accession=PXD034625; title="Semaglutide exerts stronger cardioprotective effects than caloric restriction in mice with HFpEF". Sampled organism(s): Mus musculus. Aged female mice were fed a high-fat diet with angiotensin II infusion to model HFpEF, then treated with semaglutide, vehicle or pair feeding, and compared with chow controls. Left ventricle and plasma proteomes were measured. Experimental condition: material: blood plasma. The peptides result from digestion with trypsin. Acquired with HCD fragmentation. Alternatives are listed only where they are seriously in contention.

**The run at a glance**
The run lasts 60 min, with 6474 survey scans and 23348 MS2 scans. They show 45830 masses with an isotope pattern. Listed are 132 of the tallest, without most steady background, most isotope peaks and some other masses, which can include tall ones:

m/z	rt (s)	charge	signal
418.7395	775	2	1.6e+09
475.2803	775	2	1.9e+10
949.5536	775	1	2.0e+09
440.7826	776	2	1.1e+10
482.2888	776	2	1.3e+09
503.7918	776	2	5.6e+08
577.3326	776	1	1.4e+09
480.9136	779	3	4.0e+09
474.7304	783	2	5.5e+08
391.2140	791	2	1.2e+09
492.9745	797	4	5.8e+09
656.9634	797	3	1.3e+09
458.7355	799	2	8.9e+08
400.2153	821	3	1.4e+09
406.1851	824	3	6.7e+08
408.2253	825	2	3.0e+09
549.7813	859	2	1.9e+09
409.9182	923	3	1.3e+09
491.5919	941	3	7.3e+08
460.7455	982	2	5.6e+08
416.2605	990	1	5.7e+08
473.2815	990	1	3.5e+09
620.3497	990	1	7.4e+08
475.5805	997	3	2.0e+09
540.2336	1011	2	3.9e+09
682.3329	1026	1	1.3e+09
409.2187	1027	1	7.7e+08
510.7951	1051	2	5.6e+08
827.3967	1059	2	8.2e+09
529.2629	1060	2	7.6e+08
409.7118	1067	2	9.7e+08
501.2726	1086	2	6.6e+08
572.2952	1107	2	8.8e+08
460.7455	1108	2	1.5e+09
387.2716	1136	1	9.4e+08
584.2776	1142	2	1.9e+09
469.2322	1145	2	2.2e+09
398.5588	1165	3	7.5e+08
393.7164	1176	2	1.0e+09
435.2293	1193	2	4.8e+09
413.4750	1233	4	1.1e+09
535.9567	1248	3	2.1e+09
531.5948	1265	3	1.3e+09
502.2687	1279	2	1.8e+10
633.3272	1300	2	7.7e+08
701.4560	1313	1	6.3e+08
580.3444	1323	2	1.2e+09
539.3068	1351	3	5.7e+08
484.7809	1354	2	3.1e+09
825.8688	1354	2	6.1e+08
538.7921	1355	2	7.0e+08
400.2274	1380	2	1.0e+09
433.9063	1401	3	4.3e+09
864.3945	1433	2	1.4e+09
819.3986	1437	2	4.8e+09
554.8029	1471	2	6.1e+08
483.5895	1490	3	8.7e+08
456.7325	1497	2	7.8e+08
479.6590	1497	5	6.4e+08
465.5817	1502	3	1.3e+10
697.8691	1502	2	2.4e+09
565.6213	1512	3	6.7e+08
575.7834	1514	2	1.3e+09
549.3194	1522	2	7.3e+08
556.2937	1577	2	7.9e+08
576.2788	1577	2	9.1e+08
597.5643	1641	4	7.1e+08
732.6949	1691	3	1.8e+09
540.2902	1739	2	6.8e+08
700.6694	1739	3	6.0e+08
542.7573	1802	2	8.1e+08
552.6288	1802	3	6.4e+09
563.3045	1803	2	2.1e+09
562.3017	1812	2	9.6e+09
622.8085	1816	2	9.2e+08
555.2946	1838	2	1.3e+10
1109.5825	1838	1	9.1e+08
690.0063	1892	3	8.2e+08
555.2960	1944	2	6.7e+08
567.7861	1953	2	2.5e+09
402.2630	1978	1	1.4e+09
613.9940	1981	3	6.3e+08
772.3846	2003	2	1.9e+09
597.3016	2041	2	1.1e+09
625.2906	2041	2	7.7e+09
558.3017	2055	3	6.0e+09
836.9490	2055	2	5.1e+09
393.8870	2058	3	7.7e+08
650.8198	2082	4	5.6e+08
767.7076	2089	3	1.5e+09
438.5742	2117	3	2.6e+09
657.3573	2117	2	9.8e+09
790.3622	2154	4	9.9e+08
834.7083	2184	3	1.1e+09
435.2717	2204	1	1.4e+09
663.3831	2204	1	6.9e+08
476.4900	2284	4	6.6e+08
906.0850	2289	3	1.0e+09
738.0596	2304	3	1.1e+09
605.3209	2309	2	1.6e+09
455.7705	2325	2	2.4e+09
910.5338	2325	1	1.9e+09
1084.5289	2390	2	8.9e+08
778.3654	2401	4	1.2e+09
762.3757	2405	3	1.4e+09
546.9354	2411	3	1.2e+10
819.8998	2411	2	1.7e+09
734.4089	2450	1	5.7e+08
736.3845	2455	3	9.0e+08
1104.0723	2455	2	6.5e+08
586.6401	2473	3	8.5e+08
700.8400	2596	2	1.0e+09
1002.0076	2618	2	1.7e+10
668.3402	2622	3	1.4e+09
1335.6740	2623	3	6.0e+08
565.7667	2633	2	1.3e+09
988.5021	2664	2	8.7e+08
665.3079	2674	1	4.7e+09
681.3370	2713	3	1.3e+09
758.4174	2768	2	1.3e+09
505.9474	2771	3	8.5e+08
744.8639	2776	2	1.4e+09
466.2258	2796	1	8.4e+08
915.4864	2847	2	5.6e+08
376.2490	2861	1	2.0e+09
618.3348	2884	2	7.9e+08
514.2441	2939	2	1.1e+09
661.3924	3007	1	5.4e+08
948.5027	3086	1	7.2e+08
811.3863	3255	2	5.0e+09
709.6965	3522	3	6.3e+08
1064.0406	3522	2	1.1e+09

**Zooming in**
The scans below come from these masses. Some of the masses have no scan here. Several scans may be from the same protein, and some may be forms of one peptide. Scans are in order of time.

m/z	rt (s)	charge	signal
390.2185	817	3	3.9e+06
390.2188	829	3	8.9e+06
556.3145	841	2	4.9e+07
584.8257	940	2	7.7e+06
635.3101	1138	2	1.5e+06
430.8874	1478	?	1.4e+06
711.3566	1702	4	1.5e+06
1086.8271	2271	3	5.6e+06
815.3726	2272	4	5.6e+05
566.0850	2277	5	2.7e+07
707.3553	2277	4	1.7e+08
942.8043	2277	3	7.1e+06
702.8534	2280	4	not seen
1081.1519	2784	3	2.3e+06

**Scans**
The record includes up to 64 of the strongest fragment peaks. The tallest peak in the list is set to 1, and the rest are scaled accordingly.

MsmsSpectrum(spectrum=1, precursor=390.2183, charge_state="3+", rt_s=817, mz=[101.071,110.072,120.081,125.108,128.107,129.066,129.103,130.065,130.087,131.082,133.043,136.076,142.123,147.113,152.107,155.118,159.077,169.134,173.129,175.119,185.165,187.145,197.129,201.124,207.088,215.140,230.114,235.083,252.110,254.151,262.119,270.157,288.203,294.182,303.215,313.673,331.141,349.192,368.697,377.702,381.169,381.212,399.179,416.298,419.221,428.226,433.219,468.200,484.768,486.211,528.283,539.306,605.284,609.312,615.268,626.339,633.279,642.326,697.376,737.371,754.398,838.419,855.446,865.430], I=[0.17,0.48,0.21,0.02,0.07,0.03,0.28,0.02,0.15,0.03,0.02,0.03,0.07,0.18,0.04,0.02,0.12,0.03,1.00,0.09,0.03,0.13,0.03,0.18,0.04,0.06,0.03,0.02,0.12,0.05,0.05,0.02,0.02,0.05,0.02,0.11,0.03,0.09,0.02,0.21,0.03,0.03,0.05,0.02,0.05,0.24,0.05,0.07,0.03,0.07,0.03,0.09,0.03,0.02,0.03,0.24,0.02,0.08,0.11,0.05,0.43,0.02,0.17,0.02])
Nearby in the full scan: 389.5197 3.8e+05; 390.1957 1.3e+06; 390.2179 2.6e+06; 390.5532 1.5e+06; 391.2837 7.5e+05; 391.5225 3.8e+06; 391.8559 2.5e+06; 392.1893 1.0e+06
Explained peaks: 175.119 y1 | 288.203 y2 | 539.306 y4 | 270.157 y4(2+) | 626.339 y5 | 313.673 y5(2+) | 697.376 y6 | 349.192 y6(2+) | 754.398 y7 | 377.702 y7(2+) | 855.446 y8 | 428.226 y8(2+) | 484.768 y9(2+) | 201.124 b2 | 609.312 y5-17 | 737.371 y7-17 | 368.697 y7-18(2+) | 838.419 y8-17 | 419.221 y8-18(2+) | 173.129 a2 | 101.071 int GA-28 | 129.066 int GA | 131.082 int TG-28 | 159.077 int TG | 187.145 int LT-28 | 197.129 int LT-18 | 215.140 int LT | 230.114 int TGA | 252.110 int GH(cam) | 110.072 imm. H
Best candidate: TVLTGASGH(cam)LR
Match confidence: likely
Protein: Complement C3 (C3, P01027), if the peptide is right

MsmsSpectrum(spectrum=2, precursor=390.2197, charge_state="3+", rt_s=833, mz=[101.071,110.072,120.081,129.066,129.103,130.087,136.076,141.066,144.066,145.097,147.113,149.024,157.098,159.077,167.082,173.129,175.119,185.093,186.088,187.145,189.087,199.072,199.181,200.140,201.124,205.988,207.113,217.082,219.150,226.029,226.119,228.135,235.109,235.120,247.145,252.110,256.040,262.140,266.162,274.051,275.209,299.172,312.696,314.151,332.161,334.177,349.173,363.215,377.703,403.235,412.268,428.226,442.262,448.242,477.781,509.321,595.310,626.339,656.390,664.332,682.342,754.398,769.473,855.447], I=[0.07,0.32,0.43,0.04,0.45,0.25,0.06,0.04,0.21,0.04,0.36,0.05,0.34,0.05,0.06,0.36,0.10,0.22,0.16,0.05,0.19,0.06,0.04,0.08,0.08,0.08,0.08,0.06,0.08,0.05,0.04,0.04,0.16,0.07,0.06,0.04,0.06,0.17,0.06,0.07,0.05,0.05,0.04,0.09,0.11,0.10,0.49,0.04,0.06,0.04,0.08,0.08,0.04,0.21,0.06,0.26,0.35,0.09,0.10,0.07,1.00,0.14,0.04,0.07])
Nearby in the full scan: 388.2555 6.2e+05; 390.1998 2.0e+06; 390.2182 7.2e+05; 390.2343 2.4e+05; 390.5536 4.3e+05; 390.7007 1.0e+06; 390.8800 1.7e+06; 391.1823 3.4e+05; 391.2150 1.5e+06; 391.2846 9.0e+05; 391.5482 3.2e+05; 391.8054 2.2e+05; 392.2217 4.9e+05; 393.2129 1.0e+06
Explained peaks: 175.119 y1 | 626.339 y5 | 754.398 y7 | 377.703 y7(2+) | 855.447 y8 | 428.226 y8(2+) | 201.124 b2 | 173.129 a2 | 110.072 imm. H
Best candidate: TVLTGASGH(cam)LR
Match confidence: long shot
Protein: Complement C3 (C3, P01027), if the peptide is right

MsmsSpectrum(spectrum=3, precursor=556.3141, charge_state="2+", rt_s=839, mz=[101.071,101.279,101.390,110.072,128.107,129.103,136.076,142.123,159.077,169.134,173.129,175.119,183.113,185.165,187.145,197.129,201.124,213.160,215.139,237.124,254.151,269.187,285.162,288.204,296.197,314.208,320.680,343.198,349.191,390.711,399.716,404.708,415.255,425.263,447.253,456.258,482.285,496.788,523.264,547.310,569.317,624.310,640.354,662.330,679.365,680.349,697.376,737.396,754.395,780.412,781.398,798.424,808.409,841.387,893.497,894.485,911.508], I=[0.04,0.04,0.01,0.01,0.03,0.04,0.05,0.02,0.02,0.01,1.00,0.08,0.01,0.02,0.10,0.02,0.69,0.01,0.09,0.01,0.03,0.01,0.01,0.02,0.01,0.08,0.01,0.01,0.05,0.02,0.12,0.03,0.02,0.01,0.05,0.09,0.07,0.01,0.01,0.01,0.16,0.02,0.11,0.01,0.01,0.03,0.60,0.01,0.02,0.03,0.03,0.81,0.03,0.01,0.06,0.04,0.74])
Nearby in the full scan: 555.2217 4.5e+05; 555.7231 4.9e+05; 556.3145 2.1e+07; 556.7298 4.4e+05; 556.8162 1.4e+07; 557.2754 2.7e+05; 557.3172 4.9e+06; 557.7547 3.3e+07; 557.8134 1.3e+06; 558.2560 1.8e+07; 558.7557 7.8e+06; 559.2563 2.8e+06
Explained peaks: 175.119 y1 | 288.204 y2 | 425.263 y3 | 482.285 y4 | 569.317 y5 | 285.162 y5(2+) | 640.354 y6 | 320.680 y6(2+) | 697.376 y7 | 349.191 y7(2+) | 798.424 y8 | 399.716 y8(2+) | 911.508 y9 | 456.258 y9(2+) | 201.124 b2 | 314.208 b3 | 415.255 b4 | 679.365 y7-18 | 680.349 y7-17 | 780.412 y8-18 | 781.398 y8-17 | 390.711 y8-18(2+) | 893.497 y9-18 | 894.485 y9-17 | 447.253 y9-18(2+) | 496.788 y10-18(2+) | 183.113 b2-18 | 296.197 b3-18 | 173.129 a2 | 547.310 precursor-18(2+) | 159.077 int TG | 185.165 int VL-28 | 187.145 int LT-28 | 197.129 int LT-18 | 213.160 int VL | 215.139 int LT | 343.198 int LTGA | 110.072 imm. H
Best candidate: TVLTGASGHLR
Match confidence: near certain
Protein: Complement C3 (C3, P01027)

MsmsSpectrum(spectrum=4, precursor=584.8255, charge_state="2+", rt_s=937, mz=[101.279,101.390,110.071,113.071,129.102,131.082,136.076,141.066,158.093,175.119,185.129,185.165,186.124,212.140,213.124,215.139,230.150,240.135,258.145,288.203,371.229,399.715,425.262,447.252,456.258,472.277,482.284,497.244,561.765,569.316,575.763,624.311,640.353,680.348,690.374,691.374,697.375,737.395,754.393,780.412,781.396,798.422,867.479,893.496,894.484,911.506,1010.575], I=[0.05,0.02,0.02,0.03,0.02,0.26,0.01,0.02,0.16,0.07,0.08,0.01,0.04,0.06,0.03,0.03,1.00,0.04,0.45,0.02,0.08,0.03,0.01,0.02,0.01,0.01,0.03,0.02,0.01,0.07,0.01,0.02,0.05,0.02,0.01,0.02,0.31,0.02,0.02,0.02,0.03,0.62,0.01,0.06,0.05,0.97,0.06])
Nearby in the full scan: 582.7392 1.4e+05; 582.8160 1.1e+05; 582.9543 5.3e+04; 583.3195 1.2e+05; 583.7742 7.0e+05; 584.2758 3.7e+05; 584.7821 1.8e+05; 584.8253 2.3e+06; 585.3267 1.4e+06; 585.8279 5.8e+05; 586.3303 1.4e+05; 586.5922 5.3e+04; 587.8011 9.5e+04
Relative to scan 3, this peptide measures about 57.02 Da heavier. Shared peaks include that scan's y4, y5, y6, y7, y8, y8(2+), y9 and y9(2+). Shifted by that mass: scan 3's b2 to 258.145, b3 to 371.229, b4 to 472.277.
Explained peaks: 175.119 y1 | 288.203 y2 | 425.262 y3 | 482.284 y4 | 569.316 y5 | 640.353 y6 | 697.375 y7 | 798.422 y8 | 399.715 y8(2+) | 911.506 y9 | 456.258 y9(2+) | 1010.575 y10 | 258.145 b2 | 371.229 b3 | 472.277 b4 | 158.093 y1-17 | 680.348 y7-17 | 780.412 y8-18 | 781.396 y8-17 | 893.496 y9-18 | 894.484 y9-17 | 447.252 y9-18(2+) | 240.135 b2-18 | 131.082 a1 | 230.150 a2 | 215.139 int LT | 110.071 imm. H
Best candidate: (cam)-TVLTGASGHLR
Match confidence: likely
Protein: Complement C3 (C3, P01027), if the peptide is right

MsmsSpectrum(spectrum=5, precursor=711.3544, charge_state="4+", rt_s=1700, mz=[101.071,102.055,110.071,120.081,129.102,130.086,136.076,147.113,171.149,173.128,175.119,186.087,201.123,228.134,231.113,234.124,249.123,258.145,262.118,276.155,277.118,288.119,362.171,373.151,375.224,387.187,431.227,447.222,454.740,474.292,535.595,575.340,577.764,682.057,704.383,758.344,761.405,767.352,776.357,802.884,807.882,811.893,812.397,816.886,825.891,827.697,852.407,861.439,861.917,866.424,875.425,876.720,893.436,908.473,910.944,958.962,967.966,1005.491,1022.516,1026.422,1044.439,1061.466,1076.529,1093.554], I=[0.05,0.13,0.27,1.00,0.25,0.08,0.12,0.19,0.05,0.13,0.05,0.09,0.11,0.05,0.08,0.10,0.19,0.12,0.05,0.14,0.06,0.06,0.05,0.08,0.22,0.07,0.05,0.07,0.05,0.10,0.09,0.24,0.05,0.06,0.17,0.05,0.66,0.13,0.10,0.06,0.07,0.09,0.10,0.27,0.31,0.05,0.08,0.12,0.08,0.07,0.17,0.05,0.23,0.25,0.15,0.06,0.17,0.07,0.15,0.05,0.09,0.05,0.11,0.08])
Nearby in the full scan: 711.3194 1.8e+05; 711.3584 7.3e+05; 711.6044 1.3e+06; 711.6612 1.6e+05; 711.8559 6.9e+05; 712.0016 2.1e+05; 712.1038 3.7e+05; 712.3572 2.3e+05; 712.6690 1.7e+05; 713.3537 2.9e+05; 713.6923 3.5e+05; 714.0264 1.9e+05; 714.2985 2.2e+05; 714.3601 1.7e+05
Explained peaks: 147.113 y1 | 276.155 y2 | 375.224 y3 | 474.292 y4 | 575.340 y5 | 704.383 y6 | 761.405 y7 | 908.473 y8 | 454.740 y8(2+) | 1022.516 y9 | 1093.554 y10 | 277.118 b2 | 776.357 b13(2+) | 825.891 b14(2+) | 875.425 b15(2+) | 910.944 b16(2+) | 967.966 b17(2+) | 129.102 y1-18 | 130.086 y1-17 | 258.145 y2-18 | 1005.491 y9-17 | 1076.529 y10-17 | 373.151 b3-18 | 767.352 b13-18(2+) | 816.886 b14-18(2+) | 866.424 b15-18(2+) | 958.962 b17-18(2+) | 102.055 a1 | 249.123 a2 | 173.128 int VT-28 | 186.087 int AN | 201.123 int VT | 234.124 int FN-28 | 262.118 int FN | 288.119 int GET | 387.187 int GETV | 110.071 imm. H | 120.081 imm. F | 136.076 imm. Y
Best candidate: EFNSDKEGH(ox)KYVTVVANFGETVVEK
Match confidence: toss-up
Protein: Complement C3 (C3, P01027), if the peptide is right

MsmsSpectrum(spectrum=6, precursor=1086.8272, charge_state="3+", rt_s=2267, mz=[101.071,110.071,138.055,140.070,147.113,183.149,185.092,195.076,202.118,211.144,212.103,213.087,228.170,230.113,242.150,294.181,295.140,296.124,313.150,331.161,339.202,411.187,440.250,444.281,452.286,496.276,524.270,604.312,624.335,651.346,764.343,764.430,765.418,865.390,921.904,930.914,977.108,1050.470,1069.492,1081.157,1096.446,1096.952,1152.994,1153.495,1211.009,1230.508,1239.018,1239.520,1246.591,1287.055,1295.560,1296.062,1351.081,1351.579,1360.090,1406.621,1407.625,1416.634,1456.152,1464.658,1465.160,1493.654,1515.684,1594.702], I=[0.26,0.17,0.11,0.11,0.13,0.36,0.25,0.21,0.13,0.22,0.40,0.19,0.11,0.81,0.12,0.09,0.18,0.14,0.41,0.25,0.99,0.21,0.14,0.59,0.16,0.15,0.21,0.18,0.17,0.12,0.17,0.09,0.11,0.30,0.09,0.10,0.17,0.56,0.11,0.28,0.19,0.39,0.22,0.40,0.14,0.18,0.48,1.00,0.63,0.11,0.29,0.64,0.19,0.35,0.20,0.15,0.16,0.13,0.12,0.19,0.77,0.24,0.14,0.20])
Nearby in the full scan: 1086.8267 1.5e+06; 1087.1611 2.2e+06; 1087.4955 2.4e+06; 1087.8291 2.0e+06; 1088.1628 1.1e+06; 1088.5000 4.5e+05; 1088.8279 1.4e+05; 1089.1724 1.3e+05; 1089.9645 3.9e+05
Explained peaks: 147.113 y1 | 444.281 y4 | 604.312 y5 | 764.343 y6 | 865.390 y7 | 1050.470 y9 | 1246.591 y11 | 1406.621 y12 | 1493.654 y13 | 1594.702 y14 | 1096.446 y19(2+) | 1152.994 y20(2+) | 1239.018 y22(2+) | 1295.560 y23(2+) | 1464.658 y26(2+) | 230.113 b2 | 331.161 b3 | 921.904 y16-17(2+) | 1230.508 y22-17(2+) | 1287.055 y23-17(2+) | 1351.081 y24-17(2+) | 1407.625 y25-17(2+) | 1456.152 y26-17(2+) | 212.103 b2-18 | 213.087 b2-17 | 313.150 b3-18 | 411.187 b4-17 | 524.270 b5-17 | 651.346 b6-18 | 764.430 b7-18 | 765.418 b7-17 | 101.071 a1 | 202.118 a2 | 1081.157 precursor-17(3+) | 183.149 int PL-28 | 185.092 int PS | 211.144 int PL | 242.150 int LQ | 339.202 int PLQ | 440.250 int TPLQ | 452.286 int PLQI | 624.335 int PLQIGD | 110.071 imm. H | 1096.952 y19(2+) iso1 | 1153.495 y20(2+) iso1 | 1239.520 y22(2+) iso1 | 1296.062 y23(2+) iso1 | 1351.579 y24-17(2+) iso1
Best candidate: QTTPLQIGDIGC(cam)DQHTSC(cam)PVGQTC(cam)C(cam)PSLK
Match confidence: near certain
Protein: Progranulin (Grn, P28798)

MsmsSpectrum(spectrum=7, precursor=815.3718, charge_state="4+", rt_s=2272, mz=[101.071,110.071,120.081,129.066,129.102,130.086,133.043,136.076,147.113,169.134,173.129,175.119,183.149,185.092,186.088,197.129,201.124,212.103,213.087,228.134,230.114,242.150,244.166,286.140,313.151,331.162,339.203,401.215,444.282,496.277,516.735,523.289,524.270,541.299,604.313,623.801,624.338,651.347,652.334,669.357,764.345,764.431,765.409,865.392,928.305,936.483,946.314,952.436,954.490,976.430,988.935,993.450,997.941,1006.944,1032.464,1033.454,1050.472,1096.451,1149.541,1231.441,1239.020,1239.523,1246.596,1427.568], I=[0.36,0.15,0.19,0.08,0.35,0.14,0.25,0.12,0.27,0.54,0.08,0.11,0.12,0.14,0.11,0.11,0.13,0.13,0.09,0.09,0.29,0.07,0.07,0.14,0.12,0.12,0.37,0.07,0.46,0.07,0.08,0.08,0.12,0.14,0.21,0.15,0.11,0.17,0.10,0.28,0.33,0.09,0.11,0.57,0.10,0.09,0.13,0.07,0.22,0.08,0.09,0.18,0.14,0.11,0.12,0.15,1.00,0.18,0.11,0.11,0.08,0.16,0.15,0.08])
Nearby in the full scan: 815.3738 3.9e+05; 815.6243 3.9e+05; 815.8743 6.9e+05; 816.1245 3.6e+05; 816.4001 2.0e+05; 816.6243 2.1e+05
The same neutral mass as scan 6, in a different charge state and at about the same time. Recurring here: scan 6's y4, y5, y6, y7, y9, y11, y19(2+) and y22(2+).
Explained peaks: 147.113 y1 | 444.282 y4 | 604.313 y5 | 764.345 y6 | 865.392 y7 | 993.450 y8 | 1050.472 y9 | 1149.541 y10 | 1246.596 y11 | 623.801 y11(2+) | 1096.451 y19(2+) | 1239.020 y22(2+) | 230.114 b2 | 331.162 b3 | 541.299 b5 | 669.357 b6 | 954.490 b9 | 1006.944 b18(2+) | 129.102 y1-18 | 130.086 y1-17 | 976.430 y8-17 | 1032.464 y9-18 | 1033.454 y9-17 | 516.735 y9-18(2+) | 212.103 b2-18 | 213.087 b2-17 | 313.151 b3-18 | 523.289 b5-18 | 524.270 b5-17 | 651.347 b6-18 | 652.334 b6-17 | 764.431 b7-18 | 765.409 b7-17 | 936.483 b9-18 | 997.941 b18-18(2+) | 101.071 a1 | 169.134 int PV-28 | 173.129 int SL-28 | 185.092 int PS | 186.088 int GQ | 197.129 int PV | 201.124 int SL | 242.150 int LQ | 286.140 int IGD | 339.203 int PLQ | 624.338 int PLQIGD | 110.071 imm. H | 133.043 imm. C(cam) | 1239.523 y22(2+) iso1
Best candidate: QTTPLQIGDIGC(cam)DQHTSC(cam)PVGQTC(cam)C(cam)PSLK
Match confidence: near certain
Protein: Progranulin (Grn, P28798)

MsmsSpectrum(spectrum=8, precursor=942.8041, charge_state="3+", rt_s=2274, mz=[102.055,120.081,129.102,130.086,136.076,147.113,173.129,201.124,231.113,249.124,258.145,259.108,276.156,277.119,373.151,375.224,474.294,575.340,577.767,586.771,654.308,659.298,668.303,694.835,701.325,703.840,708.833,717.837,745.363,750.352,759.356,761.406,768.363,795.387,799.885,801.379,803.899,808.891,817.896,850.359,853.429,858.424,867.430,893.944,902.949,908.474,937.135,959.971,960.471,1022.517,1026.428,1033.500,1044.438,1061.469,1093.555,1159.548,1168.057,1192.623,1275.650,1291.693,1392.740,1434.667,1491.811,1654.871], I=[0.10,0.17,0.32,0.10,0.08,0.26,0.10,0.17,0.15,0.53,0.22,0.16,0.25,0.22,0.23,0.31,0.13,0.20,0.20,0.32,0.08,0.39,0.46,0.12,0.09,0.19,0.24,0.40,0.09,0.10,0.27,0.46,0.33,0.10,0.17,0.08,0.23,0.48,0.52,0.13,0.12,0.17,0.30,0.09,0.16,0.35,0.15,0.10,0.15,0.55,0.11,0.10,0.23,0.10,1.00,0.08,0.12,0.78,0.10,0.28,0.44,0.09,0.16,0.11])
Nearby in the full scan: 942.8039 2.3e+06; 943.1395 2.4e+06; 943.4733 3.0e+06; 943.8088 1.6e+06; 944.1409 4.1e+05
Explained peaks: 147.113 y1 | 276.156 y2 | 375.224 y3 | 474.294 y4 | 575.340 y5 | 761.406 y7 | 908.474 y8 | 1022.517 y9 | 1093.555 y10 | 1192.623 y11 | 1291.693 y12 | 1392.740 y13 | 1491.811 y14 | 1654.871 y15 | 1275.650 y23(2+) | 277.119 b2 | 850.359 b7 | 1044.438 b9 | 586.771 b10(2+) | 668.303 b11(2+) | 1434.667 b12 | 717.837 b12(2+) | 768.363 b13(2+) | 817.896 b14(2+) | 867.430 b15(2+) | 902.949 b16(2+) | 959.971 b17(2+) | 1033.500 b18(2+) | 129.102 y1-18 | 130.086 y1-17 | 258.145 y2-18 | 259.108 b2-18 | 373.151 b3-18 | 1026.428 b9-18 | 577.767 b10-18(2+) | 659.298 b11-18(2+) | 708.833 b12-18(2+) | 759.356 b13-18(2+) | 808.891 b14-18(2+) | 858.424 b15-18(2+) | 893.944 b16-18(2+) | 1168.057 b21-18(2+) | 102.055 a1 | 249.124 a2 | 937.135 precursor-17(3+) | 173.129 int VT-28 | 201.124 int VT | 120.081 imm. F | 136.076 imm. Y | 960.471 b17(2+) iso1
Best candidate: EFNSDKEGHKYVTVVANFGETVVEK
Match confidence: near certain
Protein: Complement C3 (C3, P01027)

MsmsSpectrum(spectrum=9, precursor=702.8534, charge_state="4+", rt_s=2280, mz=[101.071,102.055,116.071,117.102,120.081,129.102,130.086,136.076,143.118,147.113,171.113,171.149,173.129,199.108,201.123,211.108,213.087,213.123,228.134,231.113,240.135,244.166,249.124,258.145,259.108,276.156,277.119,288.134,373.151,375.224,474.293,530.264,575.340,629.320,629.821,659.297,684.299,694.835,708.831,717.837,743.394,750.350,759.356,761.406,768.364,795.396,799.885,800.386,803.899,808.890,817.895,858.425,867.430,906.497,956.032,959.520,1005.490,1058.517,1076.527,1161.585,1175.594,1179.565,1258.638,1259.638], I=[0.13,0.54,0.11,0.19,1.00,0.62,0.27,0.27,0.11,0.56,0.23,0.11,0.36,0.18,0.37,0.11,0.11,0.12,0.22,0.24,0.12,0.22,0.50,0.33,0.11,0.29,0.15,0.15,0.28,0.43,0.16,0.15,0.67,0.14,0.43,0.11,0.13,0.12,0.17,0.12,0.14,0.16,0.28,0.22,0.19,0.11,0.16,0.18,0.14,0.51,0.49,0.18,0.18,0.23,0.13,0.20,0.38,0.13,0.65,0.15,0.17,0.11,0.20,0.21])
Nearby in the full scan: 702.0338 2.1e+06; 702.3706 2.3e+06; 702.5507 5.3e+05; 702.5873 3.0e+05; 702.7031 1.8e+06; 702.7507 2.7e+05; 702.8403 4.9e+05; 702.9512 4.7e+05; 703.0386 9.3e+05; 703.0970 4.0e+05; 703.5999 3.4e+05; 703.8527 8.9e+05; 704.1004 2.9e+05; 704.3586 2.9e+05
Explained peaks: 147.113 y1 | 276.156 y2 | 375.224 y3 | 474.293 y4 | 575.340 y5 | 761.406 y7 | 277.119 b2 | 659.297 b11(2+) | 708.831 b12(2+) | 759.356 b13(2+) | 808.890 b14(2+) | 858.425 b15(2+) | 129.102 y1-18 | 130.086 y1-17 | 258.145 y2-18 | 743.394 y7-18 | 1005.490 y9-17 | 1076.527 y10-17 | 1175.594 y11-17 | 259.108 b2-18 | 373.151 b3-18 | 750.350 b13-18(2+) | 799.885 b14-18(2+) | 102.055 a1 | 249.124 a2 | 143.118 int VA-28 | 171.113 int VA | 173.129 int VT-28 | 201.123 int VT | 120.081 imm. F | 136.076 imm. Y | 800.386 b14-18(2+) iso1
Best candidate: EFNSD(-h2o)KEGHKYVTVVANFGETVVEK
Match confidence: long shot
Also possible: EFNS(-h2o)DKEGHKYVTVVANFGETVVEK [long shot]; EFNSDKE(-h2o)GHKYVTVVANFGETVVEK [long shot]
The doubt is over which residue is modified.
Protein: Complement C3 (C3, P01027), if the peptide is right

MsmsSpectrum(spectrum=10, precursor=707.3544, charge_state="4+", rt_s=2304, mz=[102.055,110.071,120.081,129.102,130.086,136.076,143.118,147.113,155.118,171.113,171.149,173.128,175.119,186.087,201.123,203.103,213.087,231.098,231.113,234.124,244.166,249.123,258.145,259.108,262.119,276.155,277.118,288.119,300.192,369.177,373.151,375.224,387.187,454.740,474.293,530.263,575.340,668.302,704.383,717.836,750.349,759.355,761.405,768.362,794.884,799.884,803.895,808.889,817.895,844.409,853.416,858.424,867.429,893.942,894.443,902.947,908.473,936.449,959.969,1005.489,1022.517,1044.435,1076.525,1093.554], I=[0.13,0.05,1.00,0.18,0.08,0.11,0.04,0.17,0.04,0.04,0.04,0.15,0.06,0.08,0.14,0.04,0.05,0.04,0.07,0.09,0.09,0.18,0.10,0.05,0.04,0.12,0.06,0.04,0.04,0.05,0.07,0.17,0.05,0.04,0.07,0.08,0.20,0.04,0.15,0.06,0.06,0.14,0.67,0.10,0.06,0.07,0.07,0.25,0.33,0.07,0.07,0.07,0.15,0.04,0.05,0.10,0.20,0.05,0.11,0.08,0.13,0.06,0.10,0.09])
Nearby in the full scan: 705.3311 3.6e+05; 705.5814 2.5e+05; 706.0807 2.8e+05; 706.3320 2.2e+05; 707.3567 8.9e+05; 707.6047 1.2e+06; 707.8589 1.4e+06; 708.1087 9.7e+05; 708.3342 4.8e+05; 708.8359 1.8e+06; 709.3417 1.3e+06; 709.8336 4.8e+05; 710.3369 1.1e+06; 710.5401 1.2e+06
The same neutral mass as scan 8, in a different charge state and at about the same time. The peaks in common include scan 8's y2, y3, y4, y5, y7, y8, y9 and y10.
Explained peaks: 147.113 y1 | 276.155 y2 | 375.224 y3 | 474.293 y4 | 575.340 y5 | 704.383 y6 | 761.405 y7 | 908.473 y8 | 454.740 y8(2+) | 1022.517 y9 | 1093.554 y10 | 277.118 b2 | 1044.435 b9 | 668.302 b11(2+) | 717.836 b12(2+) | 768.362 b13(2+) | 817.895 b14(2+) | 867.429 b15(2+) | 902.947 b16(2+) | 959.969 b17(2+) | 129.102 y1-18 | 130.086 y1-17 | 258.145 y2-18 | 1005.489 y9-17 | 1076.525 y10-17 | 259.108 b2-18 | 373.151 b3-18 | 759.355 b13-18(2+) | 808.889 b14-18(2+) | 858.424 b15-18(2+) | 893.942 b16-18(2+) | 102.055 a1 | 249.123 a2 | 143.118 int VA-28 | 171.113 int VA | 173.128 int VT-28 | 186.087 int AN | 201.123 int VT | 203.103 int ET-28 | 213.087 int ET-18 | 231.098 int ET | 234.124 int FN-28 | 262.119 int FN | 288.119 int GET | 300.192 int VTV | 387.187 int GETV | 110.071 imm. H | 120.081 imm. F | 136.076 imm. Y | 894.443 b16-18(2+) iso1
Best candidate: EFNSDKEGHKYVTVVANFGETVVEK
Match confidence: near certain
Protein: Complement C3 (C3, P01027)

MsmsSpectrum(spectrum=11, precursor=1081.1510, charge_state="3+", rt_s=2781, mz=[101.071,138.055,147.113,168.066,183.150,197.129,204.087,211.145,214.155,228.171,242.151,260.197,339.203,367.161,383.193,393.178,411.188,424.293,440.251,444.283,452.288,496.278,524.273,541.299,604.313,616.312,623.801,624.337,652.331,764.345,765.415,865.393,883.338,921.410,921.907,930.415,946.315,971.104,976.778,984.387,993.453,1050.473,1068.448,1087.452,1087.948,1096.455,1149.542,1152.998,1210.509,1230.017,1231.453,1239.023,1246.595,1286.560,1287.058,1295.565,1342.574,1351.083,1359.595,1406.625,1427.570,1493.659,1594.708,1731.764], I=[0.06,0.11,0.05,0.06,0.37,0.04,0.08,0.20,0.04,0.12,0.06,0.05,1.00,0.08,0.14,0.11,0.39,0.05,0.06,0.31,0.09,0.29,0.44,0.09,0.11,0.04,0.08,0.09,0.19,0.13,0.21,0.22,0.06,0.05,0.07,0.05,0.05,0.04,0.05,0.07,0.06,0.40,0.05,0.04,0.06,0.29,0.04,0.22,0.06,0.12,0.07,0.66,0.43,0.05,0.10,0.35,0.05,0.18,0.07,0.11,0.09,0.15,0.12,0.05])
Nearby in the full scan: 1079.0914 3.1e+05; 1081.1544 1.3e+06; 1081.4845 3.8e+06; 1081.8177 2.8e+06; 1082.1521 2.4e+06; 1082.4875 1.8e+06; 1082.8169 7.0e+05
Compared with scan 7, the neutral mass is about 17.03 Da lighter. Shared peaks include that scan's y7, y8, y9, y10, y11, y11(2+), y19(2+) and y22(2+). Moved by the same mass: that scan's b5 to 524.273, b6 to 652.331.
Explained peaks: 147.113 y1 | 260.197 y2 | 444.283 y4 | 604.313 y5 | 764.345 y6 | 865.393 y7 | 993.453 y8 | 1050.473 y9 | 1149.542 y10 | 1246.595 y11 | 623.801 y11(2+) | 1406.625 y12 | 1493.659 y13 | 1594.708 y14 | 1731.764 y15 | 930.415 y16(2+) | 1096.455 y19(2+) | 1152.998 y20(2+) | 1210.509 y21(2+) | 1239.023 y22(2+) | 1295.565 y23(2+) | 1359.595 y24(2+) | 976.778 y26(3+) | 411.188 b4 | 524.273 b5 | 652.331 b6 | 765.415 b7 | 921.410 y16-18(2+) | 921.907 y16-17(2+) | 1087.452 y19-18(2+) | 1087.948 y19-17(2+) | 1230.017 y22-18(2+) | 1286.560 y23-18(2+) | 1287.058 y23-17(2+) | 1351.083 y24-17(2+) | 393.178 b4-18 | 383.193 a4 | 496.278 a5 | 624.337 a6 | 183.150 int PL-28 | 197.129 int PV | 211.145 int PL | 214.155 int LQ-28 | 242.151 int LQ | 339.203 int PLQ | 440.251 int TPLQ | 452.288 int PLQI | 101.071 imm. Q
Best candidate: (pyro)-QTTPLQIGDIGC(cam)DQHTSC(cam)PVGQTC(cam)C(cam)PSLK
Match confidence: near certain
Protein: Progranulin (Grn, P28798)

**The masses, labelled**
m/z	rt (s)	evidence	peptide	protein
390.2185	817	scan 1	TVLTGASGH(cam)LR (uncertain)	C3, if the peptide is right
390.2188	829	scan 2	TVLTGASGH(cam)LR (only a guess)	C3, if the peptide is right
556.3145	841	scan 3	TVLTGASGHLR	C3
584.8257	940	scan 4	(cam)-TVLTGASGHLR (uncertain)	C3, if the peptide is right
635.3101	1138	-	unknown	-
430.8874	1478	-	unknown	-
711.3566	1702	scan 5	EFNSDKEGH(ox)KYVTVVANFGETVVEK (only a guess)	C3, if the peptide is right
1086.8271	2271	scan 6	QTTPLQIGDIGC(cam)DQHTSC(cam)PVGQTC(cam)C(cam)PSLK	Grn
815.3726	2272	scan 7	QTTPLQIGDIGC(cam)DQHTSC(cam)PVGQTC(cam)C(cam)PSLK	Grn
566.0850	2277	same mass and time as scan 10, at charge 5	EFNSDKEGHKYVTVVANFGETVVEK	C3
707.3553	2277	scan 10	EFNSDKEGHKYVTVVANFGETVVEK	C3
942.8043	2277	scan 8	EFNSDKEGHKYVTVVANFGETVVEK	C3
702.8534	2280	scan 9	EFNSD(-h2o)KEGHKYVTVVANFGETVVEK (only a guess)	C3, if the peptide is right
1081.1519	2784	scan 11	(pyro)-QTTPLQIGDIGC(cam)DQHTSC(cam)PVGQTC(cam)C(cam)PSLK	Grn

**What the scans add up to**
- Scans 3, 8 and 10: 2 peptides of Complement C3 (C3, P01027). These scans cover residues 75-85 and 96-120 of its 1663 residues. Scans 1, 2, 4, 5 and 9 may belong here too.